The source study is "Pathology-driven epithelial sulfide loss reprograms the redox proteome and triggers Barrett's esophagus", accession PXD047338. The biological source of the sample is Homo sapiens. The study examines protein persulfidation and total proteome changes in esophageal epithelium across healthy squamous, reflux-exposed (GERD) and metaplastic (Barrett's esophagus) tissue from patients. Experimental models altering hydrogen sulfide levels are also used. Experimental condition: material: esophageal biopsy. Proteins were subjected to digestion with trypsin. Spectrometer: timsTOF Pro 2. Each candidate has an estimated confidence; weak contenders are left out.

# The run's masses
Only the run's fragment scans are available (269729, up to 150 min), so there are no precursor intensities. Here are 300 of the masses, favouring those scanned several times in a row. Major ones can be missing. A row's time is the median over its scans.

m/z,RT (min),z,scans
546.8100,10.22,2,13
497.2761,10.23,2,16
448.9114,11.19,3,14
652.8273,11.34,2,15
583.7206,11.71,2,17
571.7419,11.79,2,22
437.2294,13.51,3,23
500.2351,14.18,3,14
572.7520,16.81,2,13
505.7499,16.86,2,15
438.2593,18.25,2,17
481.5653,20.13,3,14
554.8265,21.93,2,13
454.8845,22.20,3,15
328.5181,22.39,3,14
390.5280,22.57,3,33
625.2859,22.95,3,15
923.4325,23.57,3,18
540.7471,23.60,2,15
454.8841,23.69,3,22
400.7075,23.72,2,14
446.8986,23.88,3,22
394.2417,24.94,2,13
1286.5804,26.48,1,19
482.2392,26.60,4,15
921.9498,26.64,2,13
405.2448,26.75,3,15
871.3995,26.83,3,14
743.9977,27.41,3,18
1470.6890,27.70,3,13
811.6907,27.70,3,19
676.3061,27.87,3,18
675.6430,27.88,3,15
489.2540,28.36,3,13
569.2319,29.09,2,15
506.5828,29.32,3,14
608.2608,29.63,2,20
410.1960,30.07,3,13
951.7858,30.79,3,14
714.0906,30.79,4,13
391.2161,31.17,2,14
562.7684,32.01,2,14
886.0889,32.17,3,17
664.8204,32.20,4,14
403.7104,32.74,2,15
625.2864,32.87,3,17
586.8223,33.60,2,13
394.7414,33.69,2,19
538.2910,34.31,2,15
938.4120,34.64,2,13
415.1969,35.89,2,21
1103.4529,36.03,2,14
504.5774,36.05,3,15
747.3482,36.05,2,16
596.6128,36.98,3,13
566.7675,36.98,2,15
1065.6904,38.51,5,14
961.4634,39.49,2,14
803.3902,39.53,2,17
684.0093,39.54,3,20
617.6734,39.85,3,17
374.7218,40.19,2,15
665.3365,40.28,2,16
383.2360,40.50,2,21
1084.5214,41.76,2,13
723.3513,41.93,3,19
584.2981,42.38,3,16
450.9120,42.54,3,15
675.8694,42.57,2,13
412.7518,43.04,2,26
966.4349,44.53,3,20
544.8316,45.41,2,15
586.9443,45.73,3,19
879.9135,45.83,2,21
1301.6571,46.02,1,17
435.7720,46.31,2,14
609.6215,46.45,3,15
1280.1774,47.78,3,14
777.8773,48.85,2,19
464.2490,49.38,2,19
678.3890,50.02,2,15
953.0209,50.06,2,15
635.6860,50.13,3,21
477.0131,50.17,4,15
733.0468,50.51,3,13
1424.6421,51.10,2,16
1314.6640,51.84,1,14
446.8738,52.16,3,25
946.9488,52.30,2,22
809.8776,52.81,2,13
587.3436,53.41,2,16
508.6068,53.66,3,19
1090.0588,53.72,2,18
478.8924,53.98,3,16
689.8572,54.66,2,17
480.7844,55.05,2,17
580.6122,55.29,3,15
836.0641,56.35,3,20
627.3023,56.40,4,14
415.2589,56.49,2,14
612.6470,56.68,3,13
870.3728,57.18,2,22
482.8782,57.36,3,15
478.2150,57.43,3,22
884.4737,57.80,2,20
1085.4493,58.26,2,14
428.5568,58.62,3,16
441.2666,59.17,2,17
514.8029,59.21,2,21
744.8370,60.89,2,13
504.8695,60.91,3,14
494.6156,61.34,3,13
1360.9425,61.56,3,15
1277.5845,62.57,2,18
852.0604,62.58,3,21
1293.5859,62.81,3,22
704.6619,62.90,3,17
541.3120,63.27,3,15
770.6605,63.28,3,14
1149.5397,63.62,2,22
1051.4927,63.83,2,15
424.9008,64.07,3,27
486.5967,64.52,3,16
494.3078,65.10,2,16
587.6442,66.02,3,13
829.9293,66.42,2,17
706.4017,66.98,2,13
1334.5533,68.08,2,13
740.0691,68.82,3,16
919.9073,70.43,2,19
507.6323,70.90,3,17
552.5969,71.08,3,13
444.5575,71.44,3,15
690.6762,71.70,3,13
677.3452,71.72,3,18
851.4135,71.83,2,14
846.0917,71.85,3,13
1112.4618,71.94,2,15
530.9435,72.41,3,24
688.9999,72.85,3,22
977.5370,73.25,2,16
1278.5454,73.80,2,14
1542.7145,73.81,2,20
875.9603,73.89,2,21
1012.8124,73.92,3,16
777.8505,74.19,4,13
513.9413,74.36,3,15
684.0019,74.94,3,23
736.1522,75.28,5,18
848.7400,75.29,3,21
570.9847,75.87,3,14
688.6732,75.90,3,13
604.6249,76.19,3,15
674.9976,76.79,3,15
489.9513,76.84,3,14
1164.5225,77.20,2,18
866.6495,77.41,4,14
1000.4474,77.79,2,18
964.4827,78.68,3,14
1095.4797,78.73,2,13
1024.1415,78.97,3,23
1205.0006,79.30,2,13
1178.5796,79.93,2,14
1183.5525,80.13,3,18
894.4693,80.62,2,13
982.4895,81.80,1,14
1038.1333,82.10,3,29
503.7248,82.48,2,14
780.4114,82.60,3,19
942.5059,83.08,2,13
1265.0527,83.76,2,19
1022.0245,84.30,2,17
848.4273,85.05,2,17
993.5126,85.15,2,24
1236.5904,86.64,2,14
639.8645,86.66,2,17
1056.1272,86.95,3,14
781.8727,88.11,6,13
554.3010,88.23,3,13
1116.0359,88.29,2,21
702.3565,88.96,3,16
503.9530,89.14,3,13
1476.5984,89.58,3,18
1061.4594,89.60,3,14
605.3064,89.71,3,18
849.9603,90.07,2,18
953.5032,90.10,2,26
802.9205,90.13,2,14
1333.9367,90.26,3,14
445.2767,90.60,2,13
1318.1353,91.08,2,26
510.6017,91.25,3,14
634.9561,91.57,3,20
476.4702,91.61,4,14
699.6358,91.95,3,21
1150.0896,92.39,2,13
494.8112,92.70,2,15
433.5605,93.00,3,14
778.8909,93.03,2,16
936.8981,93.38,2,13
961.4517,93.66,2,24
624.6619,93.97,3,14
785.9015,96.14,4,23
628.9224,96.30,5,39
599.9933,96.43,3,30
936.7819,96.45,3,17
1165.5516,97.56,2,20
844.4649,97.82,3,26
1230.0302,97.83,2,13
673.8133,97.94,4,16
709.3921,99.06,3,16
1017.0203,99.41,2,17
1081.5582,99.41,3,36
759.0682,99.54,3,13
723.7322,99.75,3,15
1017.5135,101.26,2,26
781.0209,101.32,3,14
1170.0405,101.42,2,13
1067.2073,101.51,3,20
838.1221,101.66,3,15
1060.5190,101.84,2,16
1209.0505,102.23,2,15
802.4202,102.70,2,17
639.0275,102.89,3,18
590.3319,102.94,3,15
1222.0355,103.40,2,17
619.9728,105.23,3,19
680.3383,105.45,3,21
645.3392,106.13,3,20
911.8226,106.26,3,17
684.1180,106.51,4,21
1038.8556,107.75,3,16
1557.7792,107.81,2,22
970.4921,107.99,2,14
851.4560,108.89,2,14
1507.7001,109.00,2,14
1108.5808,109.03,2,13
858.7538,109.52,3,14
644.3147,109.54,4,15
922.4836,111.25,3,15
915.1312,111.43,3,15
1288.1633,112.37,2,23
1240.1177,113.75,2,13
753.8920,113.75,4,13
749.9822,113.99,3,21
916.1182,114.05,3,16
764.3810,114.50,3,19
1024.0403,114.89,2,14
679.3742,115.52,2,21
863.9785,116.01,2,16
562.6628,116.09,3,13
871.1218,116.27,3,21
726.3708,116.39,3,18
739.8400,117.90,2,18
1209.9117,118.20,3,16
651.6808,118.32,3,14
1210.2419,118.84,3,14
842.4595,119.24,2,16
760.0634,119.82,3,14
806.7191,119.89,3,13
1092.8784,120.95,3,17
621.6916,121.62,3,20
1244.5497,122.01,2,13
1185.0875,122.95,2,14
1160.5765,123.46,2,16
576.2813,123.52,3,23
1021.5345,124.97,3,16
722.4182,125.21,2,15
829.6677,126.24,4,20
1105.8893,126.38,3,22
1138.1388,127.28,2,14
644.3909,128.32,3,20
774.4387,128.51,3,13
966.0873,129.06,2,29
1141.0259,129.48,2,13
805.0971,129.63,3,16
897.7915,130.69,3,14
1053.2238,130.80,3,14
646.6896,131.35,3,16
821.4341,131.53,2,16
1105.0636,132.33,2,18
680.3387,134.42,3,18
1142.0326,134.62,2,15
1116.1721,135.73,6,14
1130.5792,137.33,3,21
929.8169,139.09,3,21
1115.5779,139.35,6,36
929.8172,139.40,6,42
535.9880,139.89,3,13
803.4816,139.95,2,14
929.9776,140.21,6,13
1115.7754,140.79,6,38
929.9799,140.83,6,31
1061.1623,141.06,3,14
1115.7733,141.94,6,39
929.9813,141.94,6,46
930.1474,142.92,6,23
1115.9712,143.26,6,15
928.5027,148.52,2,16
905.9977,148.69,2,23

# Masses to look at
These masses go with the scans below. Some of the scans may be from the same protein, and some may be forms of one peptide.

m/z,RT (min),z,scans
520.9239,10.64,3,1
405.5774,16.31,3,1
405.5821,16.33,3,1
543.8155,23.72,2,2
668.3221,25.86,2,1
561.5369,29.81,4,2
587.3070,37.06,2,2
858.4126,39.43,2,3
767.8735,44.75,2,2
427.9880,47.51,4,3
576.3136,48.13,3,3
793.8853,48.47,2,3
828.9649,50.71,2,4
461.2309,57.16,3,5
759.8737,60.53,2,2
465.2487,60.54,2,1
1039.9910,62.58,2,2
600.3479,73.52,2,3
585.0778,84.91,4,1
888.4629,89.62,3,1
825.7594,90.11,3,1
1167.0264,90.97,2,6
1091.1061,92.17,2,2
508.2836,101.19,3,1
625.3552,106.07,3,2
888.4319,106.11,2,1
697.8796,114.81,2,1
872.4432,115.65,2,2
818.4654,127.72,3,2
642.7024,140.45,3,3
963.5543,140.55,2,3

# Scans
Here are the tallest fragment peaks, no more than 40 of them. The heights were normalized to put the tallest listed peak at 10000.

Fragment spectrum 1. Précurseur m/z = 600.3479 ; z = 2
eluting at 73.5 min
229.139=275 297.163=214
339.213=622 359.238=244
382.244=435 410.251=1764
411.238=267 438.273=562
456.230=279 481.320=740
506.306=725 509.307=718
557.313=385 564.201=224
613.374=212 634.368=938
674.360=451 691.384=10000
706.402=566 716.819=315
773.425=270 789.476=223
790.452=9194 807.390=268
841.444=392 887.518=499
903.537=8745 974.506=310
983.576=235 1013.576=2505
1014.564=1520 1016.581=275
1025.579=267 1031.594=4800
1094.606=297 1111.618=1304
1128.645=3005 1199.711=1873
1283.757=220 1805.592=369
Assignment: APQLVGQFIAR
Confidence in the match: 99%
Marked peaks: y3 at 359.238; y4 at 506.306; b5 at 509.307; y5 at 634.368; y6-NH3 at 674.360; y6 at 691.384; y7-NH3 at 773.425; y7 at 790.452; b8 at 841.444; y8 at 903.537; y9-NH3 at 1014.564; b10 at 1025.579; y9 at 1031.594; y10-NH3 at 1111.618; y10 at 1128.645

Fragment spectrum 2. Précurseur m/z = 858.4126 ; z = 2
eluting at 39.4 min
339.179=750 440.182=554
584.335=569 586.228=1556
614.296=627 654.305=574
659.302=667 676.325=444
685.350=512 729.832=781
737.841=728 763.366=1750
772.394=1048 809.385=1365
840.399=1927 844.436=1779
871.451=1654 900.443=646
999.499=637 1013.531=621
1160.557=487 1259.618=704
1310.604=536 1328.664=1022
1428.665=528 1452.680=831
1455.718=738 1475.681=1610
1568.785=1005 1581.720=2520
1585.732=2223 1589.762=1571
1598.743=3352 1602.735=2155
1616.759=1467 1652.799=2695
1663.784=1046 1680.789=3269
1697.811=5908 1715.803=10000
Assignment: none found

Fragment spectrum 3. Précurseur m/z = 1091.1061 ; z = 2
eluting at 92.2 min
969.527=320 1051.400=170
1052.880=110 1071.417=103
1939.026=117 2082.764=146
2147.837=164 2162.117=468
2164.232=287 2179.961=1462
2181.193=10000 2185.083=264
Assignment: ESVLPHLQVQHLTGGLIDPK
Confidence in the match: 60%
Marked peaks: b18^2+ at 969.527; precursor at 2181.193

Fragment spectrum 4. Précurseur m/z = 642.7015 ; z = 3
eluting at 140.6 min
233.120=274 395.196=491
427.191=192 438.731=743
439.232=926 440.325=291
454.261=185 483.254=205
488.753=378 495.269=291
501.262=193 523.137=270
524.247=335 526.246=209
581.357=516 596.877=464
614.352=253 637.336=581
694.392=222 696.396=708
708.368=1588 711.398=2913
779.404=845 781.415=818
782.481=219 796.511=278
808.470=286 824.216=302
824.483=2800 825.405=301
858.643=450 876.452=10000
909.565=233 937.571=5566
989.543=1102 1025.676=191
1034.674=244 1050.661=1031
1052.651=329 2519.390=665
Assignment: KDPLSGLLLLPAALEGYR
Confidence in the match: 99%
Marked peaks: y3 at 395.196; y8^2+ at 438.731; b4 at 454.261; y9^2+ at 495.269; y4 at 524.247; y5 at 637.336; y6 at 708.368; b7 at 711.398; y7 at 779.404; b8 at 824.483; y8 at 876.452; b9 at 937.571; y9 at 989.543; b10 at 1050.661

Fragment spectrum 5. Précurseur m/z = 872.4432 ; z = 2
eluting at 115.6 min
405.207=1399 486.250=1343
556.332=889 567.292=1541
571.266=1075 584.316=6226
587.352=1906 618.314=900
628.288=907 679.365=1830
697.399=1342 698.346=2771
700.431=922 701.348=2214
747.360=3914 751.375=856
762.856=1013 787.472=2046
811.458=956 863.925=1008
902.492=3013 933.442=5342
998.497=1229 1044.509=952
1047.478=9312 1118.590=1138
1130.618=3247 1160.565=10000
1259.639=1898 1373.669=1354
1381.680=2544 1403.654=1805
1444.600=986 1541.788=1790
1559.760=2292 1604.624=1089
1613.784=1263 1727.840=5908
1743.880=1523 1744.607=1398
Assignment: AIWNVINWENVTER
Confidence in the match: 99%
Marked peaks: y3 at 405.207; b5-NH3 at 567.292; b5 at 584.316; y5 at 618.314; b6 at 697.399; y6 at 747.360; b7 at 811.458; precursor-NH3^2+ at 863.925; y7 at 933.442; y8 at 1047.478; y9 at 1160.565; y10 at 1259.639; y11 at 1373.669; y12 at 1559.760; precursor at 1743.880

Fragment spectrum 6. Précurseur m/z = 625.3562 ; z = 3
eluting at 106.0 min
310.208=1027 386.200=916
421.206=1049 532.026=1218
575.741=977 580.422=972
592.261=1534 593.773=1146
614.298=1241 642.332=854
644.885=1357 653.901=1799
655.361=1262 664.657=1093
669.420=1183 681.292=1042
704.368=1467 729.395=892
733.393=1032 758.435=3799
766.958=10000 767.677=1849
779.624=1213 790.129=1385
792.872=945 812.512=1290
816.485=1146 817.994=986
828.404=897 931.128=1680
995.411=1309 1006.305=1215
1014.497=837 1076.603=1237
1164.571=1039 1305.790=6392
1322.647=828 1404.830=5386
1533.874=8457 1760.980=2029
Assignment: [+42.0106]-AEVQVLVLDGRGHLLGR
Confidence in the match: 90%
Marked peaks: y12-NH3^2+ at 644.885; y14-NH3^2+ at 758.435; y14^2+ at 766.958; y15^2+ at 816.485; y10-NH3 at 1076.603; y12 at 1305.790; y13 at 1404.830; y16 at 1760.980

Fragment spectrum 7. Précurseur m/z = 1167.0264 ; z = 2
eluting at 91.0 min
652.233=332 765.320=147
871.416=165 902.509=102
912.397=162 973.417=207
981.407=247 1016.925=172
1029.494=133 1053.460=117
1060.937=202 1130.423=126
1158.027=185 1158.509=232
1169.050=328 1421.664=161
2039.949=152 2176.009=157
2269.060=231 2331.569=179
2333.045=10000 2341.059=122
Assignment: EM[+15.9949]VEM[+15.9949]LFSDDSDLQLATTQK
Confidence in the match: 60%
Marked peaks: b5 at 652.233; b6 at 765.320; b7 at 912.397; b8-H2O at 981.407; precursor-H2O^2+ at 1158.027; precursor-NH3^2+ at 1158.509; y13 at 1421.664; y18-NH3 at 2039.949; precursor at 2333.045

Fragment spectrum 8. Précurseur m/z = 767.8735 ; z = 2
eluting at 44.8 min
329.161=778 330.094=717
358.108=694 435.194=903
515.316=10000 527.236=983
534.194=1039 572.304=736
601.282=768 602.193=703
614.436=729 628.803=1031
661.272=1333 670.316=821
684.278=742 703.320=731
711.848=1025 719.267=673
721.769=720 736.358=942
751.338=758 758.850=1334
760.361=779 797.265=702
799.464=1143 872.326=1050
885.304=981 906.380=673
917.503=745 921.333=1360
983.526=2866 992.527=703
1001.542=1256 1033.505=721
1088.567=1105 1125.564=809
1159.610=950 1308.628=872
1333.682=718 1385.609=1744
Assignment: NNM[+15.9949]ASW[+15.9949]NAVPASIK
Confidence in the match: 40%
Marked peaks: y5 at 515.316; b5 at 534.194; y8 at 799.464; y9-H2O at 983.526; y9 at 1001.542; y10 at 1088.567; y11 at 1159.610

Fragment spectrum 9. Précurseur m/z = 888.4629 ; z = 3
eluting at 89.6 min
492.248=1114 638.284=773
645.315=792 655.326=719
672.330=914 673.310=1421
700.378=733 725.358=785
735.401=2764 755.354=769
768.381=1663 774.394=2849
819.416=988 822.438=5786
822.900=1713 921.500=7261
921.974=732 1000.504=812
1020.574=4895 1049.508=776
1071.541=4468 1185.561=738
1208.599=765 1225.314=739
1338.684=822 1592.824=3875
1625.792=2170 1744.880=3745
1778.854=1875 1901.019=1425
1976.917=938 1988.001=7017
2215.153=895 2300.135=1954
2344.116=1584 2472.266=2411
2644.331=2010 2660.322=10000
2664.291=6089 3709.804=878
Assignment: TGPM[+15.9949]KEINLAPDSSSVVVSGLM[+15.9949]VATK
Confidence in the match: 90%
Marked peaks: b9-NH3^2+ at 492.248; y7 at 735.401; y8 at 822.438; y9 at 921.500; b9 at 1000.504; y10 at 1020.574; b10 at 1071.541; b24^2+ at 1208.599

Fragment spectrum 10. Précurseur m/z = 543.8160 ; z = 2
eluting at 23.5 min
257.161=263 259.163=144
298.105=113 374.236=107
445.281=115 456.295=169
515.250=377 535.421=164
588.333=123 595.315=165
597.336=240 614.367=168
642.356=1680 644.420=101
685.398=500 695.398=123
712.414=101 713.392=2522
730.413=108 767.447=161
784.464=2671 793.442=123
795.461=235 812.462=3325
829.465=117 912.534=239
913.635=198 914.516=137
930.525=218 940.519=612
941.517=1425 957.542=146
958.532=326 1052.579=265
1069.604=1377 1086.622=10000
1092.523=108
Assignment: RLSVGEAVQK
Confidence in the match: 99%
Marked peaks: b5^2+ at 257.161; y3 at 374.236; y4 at 445.281; b4 at 456.295; b6 at 642.356; a7 at 685.398; b7 at 713.392; y7 at 730.413; a8 at 784.464; b8 at 812.462; y9 at 930.525; b9 at 940.519; precursor at 1086.622

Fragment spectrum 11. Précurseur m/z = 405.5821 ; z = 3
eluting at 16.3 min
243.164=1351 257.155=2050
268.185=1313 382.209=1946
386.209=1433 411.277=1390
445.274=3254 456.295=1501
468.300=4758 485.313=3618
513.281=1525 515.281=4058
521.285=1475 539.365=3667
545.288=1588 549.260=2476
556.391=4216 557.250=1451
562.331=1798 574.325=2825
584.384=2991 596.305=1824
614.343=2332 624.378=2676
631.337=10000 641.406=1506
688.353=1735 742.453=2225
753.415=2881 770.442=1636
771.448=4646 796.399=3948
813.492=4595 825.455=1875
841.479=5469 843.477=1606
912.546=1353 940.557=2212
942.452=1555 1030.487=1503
Assignment: KRLSVGEAVQK
Confidence in the match: 90%
Marked peaks: b4^2+ at 243.164; y4 at 445.274; b4-NH3 at 468.300; b4 at 485.313; a5 at 556.391; y5 at 574.325; b5 at 584.384; b6-NH3 at 624.378; y6 at 631.337; b6 at 641.406; a7 at 742.453; b7-NH3 at 753.415; b7 at 770.442; a8 at 813.492; b8 at 841.479; b9 at 940.557

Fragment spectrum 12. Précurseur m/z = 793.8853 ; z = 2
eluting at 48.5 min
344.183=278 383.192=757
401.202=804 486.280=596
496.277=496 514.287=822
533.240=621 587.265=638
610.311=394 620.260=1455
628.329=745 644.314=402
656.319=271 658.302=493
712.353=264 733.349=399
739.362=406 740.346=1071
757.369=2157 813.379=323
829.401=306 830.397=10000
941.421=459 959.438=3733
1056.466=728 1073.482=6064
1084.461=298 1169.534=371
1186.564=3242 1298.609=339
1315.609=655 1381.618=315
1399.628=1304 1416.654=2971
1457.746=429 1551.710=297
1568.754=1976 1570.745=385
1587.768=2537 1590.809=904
Assignment: AVTELNEPLSNEDR
Confidence in the match: 99%
Marked peaks: internal TEL at 344.183; b4-H2O at 383.192; b4 at 401.202; b5-H2O at 496.277; b5 at 514.287; b6-H2O at 610.311; y5 at 620.260; b6 at 628.329; y11^2+ at 658.302; y6 at 733.349; b7-H2O at 739.362; b7-NH3 at 740.346; b7 at 757.369; y7 at 830.397; y8-H2O at 941.421; y8 at 959.438; y9 at 1073.482; y10-NH3 at 1169.534; y10 at 1186.564; y11 at 1315.609; y12-NH3 at 1399.628; y12 at 1416.654

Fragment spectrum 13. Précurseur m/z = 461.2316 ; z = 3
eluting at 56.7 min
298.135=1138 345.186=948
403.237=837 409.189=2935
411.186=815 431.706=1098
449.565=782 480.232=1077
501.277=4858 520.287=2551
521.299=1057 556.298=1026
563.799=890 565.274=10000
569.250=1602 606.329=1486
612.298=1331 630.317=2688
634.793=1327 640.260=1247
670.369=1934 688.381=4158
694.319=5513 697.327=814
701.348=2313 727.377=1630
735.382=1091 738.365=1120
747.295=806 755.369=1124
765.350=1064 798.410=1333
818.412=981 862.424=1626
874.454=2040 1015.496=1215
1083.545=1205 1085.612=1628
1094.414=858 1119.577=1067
Assignment: FKFPPAEGVSM[+15.9949]R
Confidence in the match: 99%
Marked peaks: y3-CH4SO at 345.186; y3 at 409.189; y8^2+ at 431.706; y9^2+ at 480.232; y5-CH4SO at 501.277; b4 at 520.287; y5 at 565.274; y6-CH4SO at 630.317; b6-H2O at 670.369; b6 at 688.381; y6 at 694.319; y7 at 765.350; y8-CH4SO at 798.410; y8 at 862.424; b8 at 874.454

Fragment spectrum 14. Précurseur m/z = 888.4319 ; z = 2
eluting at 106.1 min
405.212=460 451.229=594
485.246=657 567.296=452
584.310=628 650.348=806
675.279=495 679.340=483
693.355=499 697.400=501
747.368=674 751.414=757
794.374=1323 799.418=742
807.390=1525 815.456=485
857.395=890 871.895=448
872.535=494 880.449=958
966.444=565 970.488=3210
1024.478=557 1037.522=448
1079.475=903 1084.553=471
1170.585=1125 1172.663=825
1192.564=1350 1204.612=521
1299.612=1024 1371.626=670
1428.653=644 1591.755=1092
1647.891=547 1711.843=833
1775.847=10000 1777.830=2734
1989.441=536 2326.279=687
Assignment: AIWNVINW[+31.9898]ENVTER
Confidence in the match: 40%
Marked peaks: y3 at 405.212; b4 at 485.246; b5-NH3 at 567.296; b5 at 584.310; b6 at 697.400; y6 at 747.368; y8 at 1079.475; y9 at 1192.564; y12 at 1591.755

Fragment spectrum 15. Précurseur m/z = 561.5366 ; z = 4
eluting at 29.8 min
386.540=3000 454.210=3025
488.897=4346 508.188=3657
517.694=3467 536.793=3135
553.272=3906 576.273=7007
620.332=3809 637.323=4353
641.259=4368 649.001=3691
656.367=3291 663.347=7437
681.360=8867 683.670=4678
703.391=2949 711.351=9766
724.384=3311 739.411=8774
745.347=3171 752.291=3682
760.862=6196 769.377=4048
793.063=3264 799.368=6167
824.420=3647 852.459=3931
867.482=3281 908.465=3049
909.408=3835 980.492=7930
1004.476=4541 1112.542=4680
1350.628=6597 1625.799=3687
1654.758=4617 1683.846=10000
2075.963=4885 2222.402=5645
Assignment: ISGGNDKQGFPM[+15.9949]KQGVLTHGR
Confidence in the match: 60%
Marked peaks: y11^2+ at 620.332; y7 at 739.411; y8 at 867.482; b10 at 1004.476

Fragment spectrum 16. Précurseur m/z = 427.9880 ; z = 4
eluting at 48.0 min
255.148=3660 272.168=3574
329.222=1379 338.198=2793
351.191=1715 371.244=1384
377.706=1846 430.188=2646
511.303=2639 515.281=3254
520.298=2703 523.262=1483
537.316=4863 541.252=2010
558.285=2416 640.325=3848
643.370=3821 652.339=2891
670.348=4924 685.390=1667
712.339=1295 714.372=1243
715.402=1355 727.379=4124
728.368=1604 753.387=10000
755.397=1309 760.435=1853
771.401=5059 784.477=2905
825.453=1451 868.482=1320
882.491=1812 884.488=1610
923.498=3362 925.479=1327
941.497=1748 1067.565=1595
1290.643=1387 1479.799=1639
Assignment: KGEKDIPGLTDTT[-18.0106]VPR
Confidence in the match: 20%
Not ruled out: KGEKDIPGLTDT[-18.0106]TVPR (15%)
Localization is not certain.
Marked peaks (first sequence): y2-NH3 at 255.148; y2 at 272.168; y3 at 371.244; b10^2+ at 520.298; y5-H2O at 537.316; b5-NH3 at 541.252; b5 at 558.285; y6-H2O at 652.339; y6 at 670.348; y7-H2O at 753.387; y7 at 771.401; b8 at 825.453; y8 at 884.488; y9-H2O at 923.498; y9 at 941.497

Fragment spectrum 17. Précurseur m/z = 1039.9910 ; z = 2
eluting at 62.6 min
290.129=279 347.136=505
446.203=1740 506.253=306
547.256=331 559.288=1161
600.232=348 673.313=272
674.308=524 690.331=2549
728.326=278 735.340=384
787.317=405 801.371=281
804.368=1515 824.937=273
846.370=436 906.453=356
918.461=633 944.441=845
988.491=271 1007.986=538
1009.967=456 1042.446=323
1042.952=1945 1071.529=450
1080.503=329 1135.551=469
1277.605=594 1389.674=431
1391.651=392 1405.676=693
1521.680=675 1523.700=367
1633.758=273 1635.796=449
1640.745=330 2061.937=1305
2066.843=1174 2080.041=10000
Assignment: GAM[+15.9949]AVIDGNVM[+15.9949]AINPSEETK
Confidence in the match: 90%
Marked peaks: b4 at 347.136; b5 at 446.203; y4 at 506.253; b6 at 559.288; y6-NH3 at 673.313; b7 at 674.308; y6 at 690.331; y7 at 804.368; b10 at 944.441; y9 at 988.491; precursor-CH4SO^2+ at 1007.986; y10-CH4SO at 1071.529; y10 at 1135.551; b14 at 1389.674; y13 at 1405.676; y15 at 1633.758

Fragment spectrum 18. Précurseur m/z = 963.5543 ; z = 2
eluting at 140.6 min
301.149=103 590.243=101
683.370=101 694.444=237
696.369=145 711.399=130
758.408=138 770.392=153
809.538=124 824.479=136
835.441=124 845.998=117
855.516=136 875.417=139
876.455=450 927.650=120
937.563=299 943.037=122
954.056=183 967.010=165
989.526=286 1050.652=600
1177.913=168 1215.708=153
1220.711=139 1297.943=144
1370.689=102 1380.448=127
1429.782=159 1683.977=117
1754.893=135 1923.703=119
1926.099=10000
Same neutral mass as scan 4, in a different charge state and at about the same time. Recurring here: that scan's b7, b8, b9, b10, y8 and y9.
Assignment: KDPLSGLLLLPAALEGYR
Confidence in the match: 60%
Marked peaks: b7 at 711.399; b8 at 824.479; y8 at 876.455; b9 at 937.563; y9 at 989.526; b10 at 1050.652; y11 at 1215.708; precursor at 1926.099

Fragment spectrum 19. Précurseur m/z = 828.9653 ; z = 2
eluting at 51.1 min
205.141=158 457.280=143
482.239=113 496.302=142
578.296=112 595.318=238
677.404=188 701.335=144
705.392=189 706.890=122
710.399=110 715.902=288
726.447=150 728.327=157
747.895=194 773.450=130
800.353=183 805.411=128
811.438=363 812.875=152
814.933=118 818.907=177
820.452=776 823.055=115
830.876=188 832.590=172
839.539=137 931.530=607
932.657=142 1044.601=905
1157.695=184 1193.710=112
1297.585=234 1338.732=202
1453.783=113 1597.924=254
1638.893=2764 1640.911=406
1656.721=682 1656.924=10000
Assignment: QVANSIITGNKIVN[+0.9840]GK
Confidence in the match: 20%
Not ruled out: QVANSIITGN[+0.9840]KIVNGK (10%)
Localization is not certain.
Marked peaks (first sequence): b5-H2O at 482.239; b6-H2O at 595.318; y14-NH3^2+ at 706.890; y7 at 773.450; precursor-NH3^2+ at 820.452; y9 at 931.530; y10 at 1044.601; y11 at 1157.695; b14 at 1453.783; precursor at 1656.924

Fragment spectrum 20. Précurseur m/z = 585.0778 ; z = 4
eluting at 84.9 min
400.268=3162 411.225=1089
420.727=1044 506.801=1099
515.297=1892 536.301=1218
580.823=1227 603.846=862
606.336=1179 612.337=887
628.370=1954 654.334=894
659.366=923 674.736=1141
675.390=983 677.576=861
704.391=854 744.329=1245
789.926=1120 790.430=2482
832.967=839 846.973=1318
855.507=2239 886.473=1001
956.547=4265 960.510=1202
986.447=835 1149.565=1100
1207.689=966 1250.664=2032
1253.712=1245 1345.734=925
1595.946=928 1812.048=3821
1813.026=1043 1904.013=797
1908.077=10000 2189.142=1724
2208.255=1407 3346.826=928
Assignment: ESVLPHLQVQHLTGGLIDPKR
Confidence in the match: 90%
Marked peaks: y3 at 400.268; b4-H2O at 411.225; y4 at 515.297; precursor-NH3^4+ at 580.823; y11^2+ at 603.846; y5 at 628.370; y12-NH3^2+ at 659.366; y18^3+ at 674.736; b15-H2O^2+ at 789.926; b15-NH3^2+ at 790.430; b16-NH3^2+ at 846.973; y8 at 855.507; b8-H2O at 886.473; y9 at 956.547; b18-H2O^2+ at 960.510; b11-H2O at 1250.664; y16 at 1812.048; y20 at 2208.255

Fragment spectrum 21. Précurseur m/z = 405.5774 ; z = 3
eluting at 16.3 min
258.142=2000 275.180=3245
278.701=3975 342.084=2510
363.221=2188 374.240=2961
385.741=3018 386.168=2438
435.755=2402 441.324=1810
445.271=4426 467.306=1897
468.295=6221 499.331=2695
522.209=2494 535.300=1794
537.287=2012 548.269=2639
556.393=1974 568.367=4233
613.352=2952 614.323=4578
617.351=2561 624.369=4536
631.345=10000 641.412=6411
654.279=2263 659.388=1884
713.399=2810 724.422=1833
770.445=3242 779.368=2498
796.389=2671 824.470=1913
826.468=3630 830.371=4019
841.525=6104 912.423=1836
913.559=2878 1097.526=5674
The same precursor as scan 11 and at about the same time. Recurring here: scan 11's b6, b7, y4 and y6.
Assignment: KRLSVGEAVQK
Confidence in the match: 90%
Marked peaks: y2-NH3 at 258.142; y3 at 374.240; y4 at 445.271; b4-H2O at 467.306; b4-NH3 at 468.295; y10-NH3^2+ at 535.300; y6-NH3 at 614.323; y6 at 631.345; b6 at 641.412; b7 at 770.445; b8-NH3 at 824.470

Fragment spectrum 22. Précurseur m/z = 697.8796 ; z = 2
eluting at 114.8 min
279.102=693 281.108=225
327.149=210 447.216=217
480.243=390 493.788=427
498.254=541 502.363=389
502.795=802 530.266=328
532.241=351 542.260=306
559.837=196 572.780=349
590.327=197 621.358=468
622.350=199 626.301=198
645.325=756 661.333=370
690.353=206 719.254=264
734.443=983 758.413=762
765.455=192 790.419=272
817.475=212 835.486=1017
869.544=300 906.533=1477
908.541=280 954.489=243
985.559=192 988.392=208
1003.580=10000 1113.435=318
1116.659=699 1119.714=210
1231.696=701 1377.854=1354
Assignment: YDLPATIDFIVK
Confidence in the match: 99%
Marked peaks: b2 at 279.102; y9-NH3^2+ at 493.788; internal PATID at 498.254; b5-H2O at 542.260; y5 at 621.358; internal PATIDF at 645.325; y6 at 734.443; y7-H2O at 817.475; y7 at 835.486; y8 at 906.533; y9-H2O at 985.559; y9 at 1003.580; y10 at 1116.659; y11 at 1231.696

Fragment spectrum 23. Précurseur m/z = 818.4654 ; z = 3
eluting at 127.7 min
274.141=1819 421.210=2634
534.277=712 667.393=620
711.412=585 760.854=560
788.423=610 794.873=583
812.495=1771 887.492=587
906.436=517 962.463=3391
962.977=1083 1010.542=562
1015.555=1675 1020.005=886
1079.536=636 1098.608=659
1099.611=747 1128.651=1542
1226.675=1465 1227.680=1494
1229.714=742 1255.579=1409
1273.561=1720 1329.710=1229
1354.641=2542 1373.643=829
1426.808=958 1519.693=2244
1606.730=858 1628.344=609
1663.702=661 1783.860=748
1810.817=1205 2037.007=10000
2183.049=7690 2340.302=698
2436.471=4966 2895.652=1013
Assignment: KVDQGLFVQLVQANTPASLVGLR
Confidence in the match: 90%
Marked peaks: y14-NH3^2+ at 711.412; b7 at 788.423; y8 at 812.495; b8 at 887.492; y10-NH3 at 1010.542; b9 at 1015.555; y11 at 1098.608; y11 iso1 at 1099.611; b10 at 1128.651; y12 at 1226.675; b11 at 1227.680; b13 at 1426.808

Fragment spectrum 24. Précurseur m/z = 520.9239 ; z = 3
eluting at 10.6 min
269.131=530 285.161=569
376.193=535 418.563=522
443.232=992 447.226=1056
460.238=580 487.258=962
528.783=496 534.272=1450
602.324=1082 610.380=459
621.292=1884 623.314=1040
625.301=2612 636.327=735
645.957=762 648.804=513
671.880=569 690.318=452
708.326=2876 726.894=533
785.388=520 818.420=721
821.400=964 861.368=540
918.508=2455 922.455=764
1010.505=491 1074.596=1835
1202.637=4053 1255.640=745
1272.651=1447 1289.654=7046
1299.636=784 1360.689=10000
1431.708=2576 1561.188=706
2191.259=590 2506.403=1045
Assignment: EAASQRPLSSSASNR
Confidence in the match: 99%
Marked peaks: y3 at 376.193; internal ASQR at 443.232; y4 at 447.226; y10-H2O^2+ at 528.783; y5 at 534.272; y6 at 621.292; b6-H2O at 625.301; y12-H2O^2+ at 636.327; y7-H2O at 690.318; y7 at 708.326; y8 at 821.400; b10-NH3 at 1010.505; y11 at 1202.637; y12-NH3 at 1272.651; y12 at 1289.654; y13 at 1360.689; y14 at 1431.708

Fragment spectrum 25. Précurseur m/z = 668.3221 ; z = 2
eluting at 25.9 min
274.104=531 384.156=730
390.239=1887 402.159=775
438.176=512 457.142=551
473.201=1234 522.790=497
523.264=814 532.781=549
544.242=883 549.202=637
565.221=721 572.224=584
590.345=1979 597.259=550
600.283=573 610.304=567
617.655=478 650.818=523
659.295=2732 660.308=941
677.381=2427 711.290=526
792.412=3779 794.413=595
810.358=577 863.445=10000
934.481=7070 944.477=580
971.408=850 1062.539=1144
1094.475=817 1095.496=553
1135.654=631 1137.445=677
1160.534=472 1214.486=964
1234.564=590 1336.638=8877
Assignment: TGDQAADSSLGSVK
Confidence in the match: 99%
Marked peaks: b3 at 274.104; b4-H2O at 384.156; y4 at 390.239; b4 at 402.159; b5 at 473.201; y11-NH3^2+ at 523.264; b6 at 544.242; y6 at 590.345; y7 at 677.381; y8 at 792.412; y9 at 863.445; y10 at 934.481; y11 at 1062.539; y12-NH3 at 1160.534

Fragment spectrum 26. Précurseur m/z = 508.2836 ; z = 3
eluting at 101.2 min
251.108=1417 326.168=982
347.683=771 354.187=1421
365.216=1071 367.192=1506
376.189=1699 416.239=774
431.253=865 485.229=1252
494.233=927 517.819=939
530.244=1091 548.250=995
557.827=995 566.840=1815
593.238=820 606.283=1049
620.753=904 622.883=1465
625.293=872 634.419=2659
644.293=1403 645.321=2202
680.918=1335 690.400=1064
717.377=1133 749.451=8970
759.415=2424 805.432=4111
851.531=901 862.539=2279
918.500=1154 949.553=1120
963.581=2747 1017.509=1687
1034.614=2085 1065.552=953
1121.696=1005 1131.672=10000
Relative to scan 22, this peptide measures about 128.08 Da heavier. Moved by the same mass: scan 22's y5 to 749.451 (y6 here), y6 to 862.539 (y7 here), y7 to 963.581 (y8 here), y8 to 1034.614 (y9 here), y9 to 1131.672 (y10 here).
Assignment: YDLPATIDFIVKK
Confidence in the match: 99%
Marked peaks: internal DLP at 326.168; y9^2+ at 517.819; y10-NH3^2+ at 557.827; y11^2+ at 622.883; y5 at 634.419; internal PATIDF at 645.321; y6 at 749.451; y7 at 862.539; y8 at 963.581; y9 at 1034.614; y10 at 1131.672

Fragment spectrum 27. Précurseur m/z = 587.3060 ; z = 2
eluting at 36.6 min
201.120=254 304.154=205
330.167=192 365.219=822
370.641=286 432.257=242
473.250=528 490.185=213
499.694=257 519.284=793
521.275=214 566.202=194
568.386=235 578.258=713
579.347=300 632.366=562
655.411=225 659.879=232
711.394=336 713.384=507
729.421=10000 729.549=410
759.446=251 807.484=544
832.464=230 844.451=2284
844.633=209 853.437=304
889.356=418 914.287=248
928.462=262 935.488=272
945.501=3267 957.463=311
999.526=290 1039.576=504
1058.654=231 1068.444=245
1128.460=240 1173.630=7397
Assignment: DLTDPISKER
Confidence in the match: 99%
Marked peaks: a2 at 201.120; b3 at 330.167; y6^2+ at 365.219; y3 at 432.257; y8^2+ at 473.250; y4 at 519.284; y9-NH3^2+ at 521.275; y5 at 632.366; y6 at 729.421; y7 at 844.451; b8-NH3 at 853.437; y8-NH3 at 928.462; y8 at 945.501

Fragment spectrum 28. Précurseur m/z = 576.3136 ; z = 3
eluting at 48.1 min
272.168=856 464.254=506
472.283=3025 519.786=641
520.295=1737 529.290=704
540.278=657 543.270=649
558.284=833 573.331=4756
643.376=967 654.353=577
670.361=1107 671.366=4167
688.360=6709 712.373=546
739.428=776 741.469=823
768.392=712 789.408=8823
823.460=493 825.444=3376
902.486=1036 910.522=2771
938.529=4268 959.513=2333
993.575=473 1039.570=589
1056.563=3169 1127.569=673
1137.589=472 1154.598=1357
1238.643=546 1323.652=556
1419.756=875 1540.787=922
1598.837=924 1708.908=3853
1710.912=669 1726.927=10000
Assignment: KGEKDIPGLTDTTVPR
Confidence in the match: 99%
Marked peaks: y2 at 272.168; y4 at 472.283; y10-H2O^2+ at 519.786; b10^2+ at 520.295; b5-H2O at 540.278; b5 at 558.284; y5 at 573.331; a6 at 643.376; b6-NH3 at 654.353; y6-H2O at 670.361; b6 at 671.366; y6 at 688.360; b15-NH3^2+ at 768.392; y7 at 789.408; b8 at 825.444; y8 at 902.486; b9 at 938.529; y9 at 959.513; b10 at 1039.570; y10 at 1056.563; b11-NH3 at 1137.589; b11 at 1154.598; y15 at 1598.837; precursor at 1726.927

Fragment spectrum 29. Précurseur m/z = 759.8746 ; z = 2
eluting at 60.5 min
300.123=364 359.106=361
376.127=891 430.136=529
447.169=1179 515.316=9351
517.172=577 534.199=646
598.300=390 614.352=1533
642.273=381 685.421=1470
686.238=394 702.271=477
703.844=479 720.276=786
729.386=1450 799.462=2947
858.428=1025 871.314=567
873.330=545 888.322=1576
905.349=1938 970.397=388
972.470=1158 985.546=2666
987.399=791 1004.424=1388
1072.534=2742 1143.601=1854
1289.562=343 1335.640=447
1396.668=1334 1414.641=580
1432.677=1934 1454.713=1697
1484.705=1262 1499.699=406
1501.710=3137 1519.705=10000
Assignment: NNM[+15.9949]ASWNAVPASIK
Confidence in the match: 99%
Marked peaks: b3-NH3 at 359.106; b3 at 376.127; b4-NH3 at 430.136; b4 at 447.169; y5 at 515.316; b5-NH3 at 517.172; b5 at 534.199; y7 at 685.421; b6-H2O at 702.271; b6 at 720.276; y8 at 799.462; b8-NH3 at 888.322; b8 at 905.349; y9 at 985.546; b9-NH3 at 987.399; b9 at 1004.424; y11 at 1143.601

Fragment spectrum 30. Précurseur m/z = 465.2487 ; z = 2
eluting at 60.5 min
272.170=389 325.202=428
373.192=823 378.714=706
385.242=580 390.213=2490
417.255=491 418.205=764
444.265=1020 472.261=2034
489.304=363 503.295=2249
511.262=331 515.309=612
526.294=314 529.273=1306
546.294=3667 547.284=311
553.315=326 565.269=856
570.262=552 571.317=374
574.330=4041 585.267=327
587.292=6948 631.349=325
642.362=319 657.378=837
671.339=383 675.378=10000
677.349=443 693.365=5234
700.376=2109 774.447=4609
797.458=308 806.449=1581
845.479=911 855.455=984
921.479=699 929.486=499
Assignment: MLGAVEGPR
Confidence in the match: 90%
Marked peaks: y2 at 272.170; b4 at 373.192; a5 at 444.265; b5 at 472.261; precursor at 929.486
Looks chimeric with: RAPFDLFENRK, 3+, precursor 464.91. Ions: y3 at 417.255; b5 at 587.292; y5 at 693.365; b6 at 700.376; y6 at 806.449; y7 at 921.479

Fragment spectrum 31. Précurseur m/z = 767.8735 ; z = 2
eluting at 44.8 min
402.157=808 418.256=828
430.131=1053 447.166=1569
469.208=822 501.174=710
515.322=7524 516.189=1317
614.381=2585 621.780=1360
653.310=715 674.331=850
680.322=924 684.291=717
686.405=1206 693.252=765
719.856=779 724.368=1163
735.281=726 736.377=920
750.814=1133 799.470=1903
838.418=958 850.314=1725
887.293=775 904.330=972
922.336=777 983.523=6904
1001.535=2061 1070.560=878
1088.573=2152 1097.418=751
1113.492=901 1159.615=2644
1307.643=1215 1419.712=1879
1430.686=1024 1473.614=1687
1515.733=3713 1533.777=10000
Against scan 29, this peptide measures about 16.00 Da heavier. Shared peaks include scan 29's b4, y5 and y8. Moved by the same mass: that scan's y9 to 1001.535, y11 to 1159.615.
Assignment: NNM[+15.9949]ASW[+15.9949]NAVPASIK
Confidence in the match: 90%
Marked peaks: b4-NH3 at 430.131; b4 at 447.166; y5 at 515.322; b5-H2O at 516.189; y6 at 614.381; y8 at 799.470; b7 at 850.314; b8-NH3 at 904.330; y9-H2O at 983.523; y9 at 1001.535; y10-H2O at 1070.560; y10 at 1088.573; y11 at 1159.615

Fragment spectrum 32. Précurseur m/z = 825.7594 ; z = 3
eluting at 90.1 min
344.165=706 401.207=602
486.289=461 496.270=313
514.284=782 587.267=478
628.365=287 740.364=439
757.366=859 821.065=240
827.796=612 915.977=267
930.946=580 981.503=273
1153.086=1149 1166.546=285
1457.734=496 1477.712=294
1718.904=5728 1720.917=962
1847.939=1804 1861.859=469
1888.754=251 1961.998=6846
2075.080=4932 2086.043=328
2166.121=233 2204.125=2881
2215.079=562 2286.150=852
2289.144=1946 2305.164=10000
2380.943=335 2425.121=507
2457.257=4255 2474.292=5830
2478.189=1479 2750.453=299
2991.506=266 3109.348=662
Relative to scan 12, the neutral mass is about 888.50 Da heavier. Shared peaks include that scan's b4, b5 and b7. Moved by the same mass: scan 12's y7 to 1718.904 (y15 here), y8 to 1847.939 (y16 here), y9 to 1961.998 (y17 here), y10 to 2075.080 (y18 here), y11 to 2204.125 (y19 here).
Assignment: AVTELNEPLSNEDRNLLSVAYK
Confidence in the match: 90%
Marked peaks: b4 at 401.207; a5 at 486.289; b5-H2O at 496.270; b5 at 514.284; b7 at 757.366; y16-NH3^2+ at 915.977; y17^2+ at 981.503; y20^2+ at 1153.086; y15 at 1718.904; y16 at 1847.939; y17 at 1961.998; y18 at 2075.080; b20 at 2166.121; y19 at 2204.125; y20 at 2305.164

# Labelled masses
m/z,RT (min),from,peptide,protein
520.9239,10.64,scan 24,EAASQRPLSSSASNR,HECTD1
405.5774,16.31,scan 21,KRLSVGEAVQK,EVPL
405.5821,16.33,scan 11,KRLSVGEAVQK,EVPL
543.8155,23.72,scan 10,RLSVGEAVQK,EVPL
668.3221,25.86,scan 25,TGDQAADSSLGSVK,BCAS1
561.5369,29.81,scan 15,ISGGNDKQGFPM[+15.9949]KQGVLTHGR (uncertain),"RPS6, if the peptide is right"
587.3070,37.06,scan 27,DLTDPISKER,EVPL
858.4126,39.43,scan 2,unknown,-
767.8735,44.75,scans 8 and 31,NNM[+15.9949]ASW[+15.9949]NAVPASIK,TMPRSS11B
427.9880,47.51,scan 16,KGEKDIPGLTDTT[-18.0106]VPR (only a guess),"RPS6, if the peptide is right"
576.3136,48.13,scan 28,KGEKDIPGLTDTTVPR,RPS6
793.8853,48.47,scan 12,AVTELNEPLSNEDR,YWHAH
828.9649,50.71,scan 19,QVANSIITGNKIVN[+0.9840]GK (only a guess),"TMPRSS11B, if the peptide is right"
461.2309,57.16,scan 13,FKFPPAEGVSM[+15.9949]R,TMPRSS11B
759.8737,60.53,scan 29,NNM[+15.9949]ASWNAVPASIK,TMPRSS11B
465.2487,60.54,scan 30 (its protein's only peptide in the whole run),MLGAVEGPR,CAMK1 (rests on one peptide)
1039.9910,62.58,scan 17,GAM[+15.9949]AVIDGNVM[+15.9949]AINPSEETK,CLUH
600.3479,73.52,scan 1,APQLVGQFIAR,PDCD4
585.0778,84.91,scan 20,ESVLPHLQVQHLTGGLIDPKR,EVPL
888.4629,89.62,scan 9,TGPM[+15.9949]KEINLAPDSSSVVVSGLM[+15.9949]VATK,FN1
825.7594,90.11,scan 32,AVTELNEPLSNEDRNLLSVAYK,YWHAH
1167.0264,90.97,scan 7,EM[+15.9949]VEM[+15.9949]LFSDDSDLQLATTQK (uncertain),"KPNA6, if the peptide is right"
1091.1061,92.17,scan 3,ESVLPHLQVQHLTGGLIDPK (uncertain),"EVPL, if the peptide is right"
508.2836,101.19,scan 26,YDLPATIDFIVKK,LIPF
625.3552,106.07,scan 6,[+42.0106]-AEVQVLVLDGRGHLLGR,RPL13A
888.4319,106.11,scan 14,AIWNVINW[+31.9898]ENVTER (only a guess),"SOD2, if the peptide is right"
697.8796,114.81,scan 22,YDLPATIDFIVK,LIPF
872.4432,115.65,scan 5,AIWNVINWENVTER,SOD2
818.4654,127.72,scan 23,KVDQGLFVQLVQANTPASLVGLR,SDCBP2
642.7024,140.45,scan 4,KDPLSGLLLLPAALEGYR,EVPL
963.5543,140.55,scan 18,KDPLSGLLLLPAALEGYR (uncertain),"EVPL, if the peptide is right"

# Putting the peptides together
- Scans 4, 10, 11, 20, 21 and 27: 5 peptides of Envoplakin (EVPL, Q92817). These scans cover residues 1913-1923, 1929-1949, 1981-1990 and 2002-2019 of its 2033 residues. Scans 3 and 18 may belong here too.
- Scans 12 and 32: 2 peptides of 14-3-3 protein eta (YWHAH, Q04917). These scans cover residues 29-50 of its 246 residues.
- Scans 13, 29 and 31: 2 peptides of Transmembrane protease serine 11B (TMPRSS11B, Q86T26). These scans cover residues 117-128 and 141-154 of its 416 residues. Scans 8 and 19 may belong here too.
- Scans 22 and 26: 2 peptides of Gastric triacylglycerol lipase (LIPF, P07098). These scans cover residues 148-160 of its 398 residues.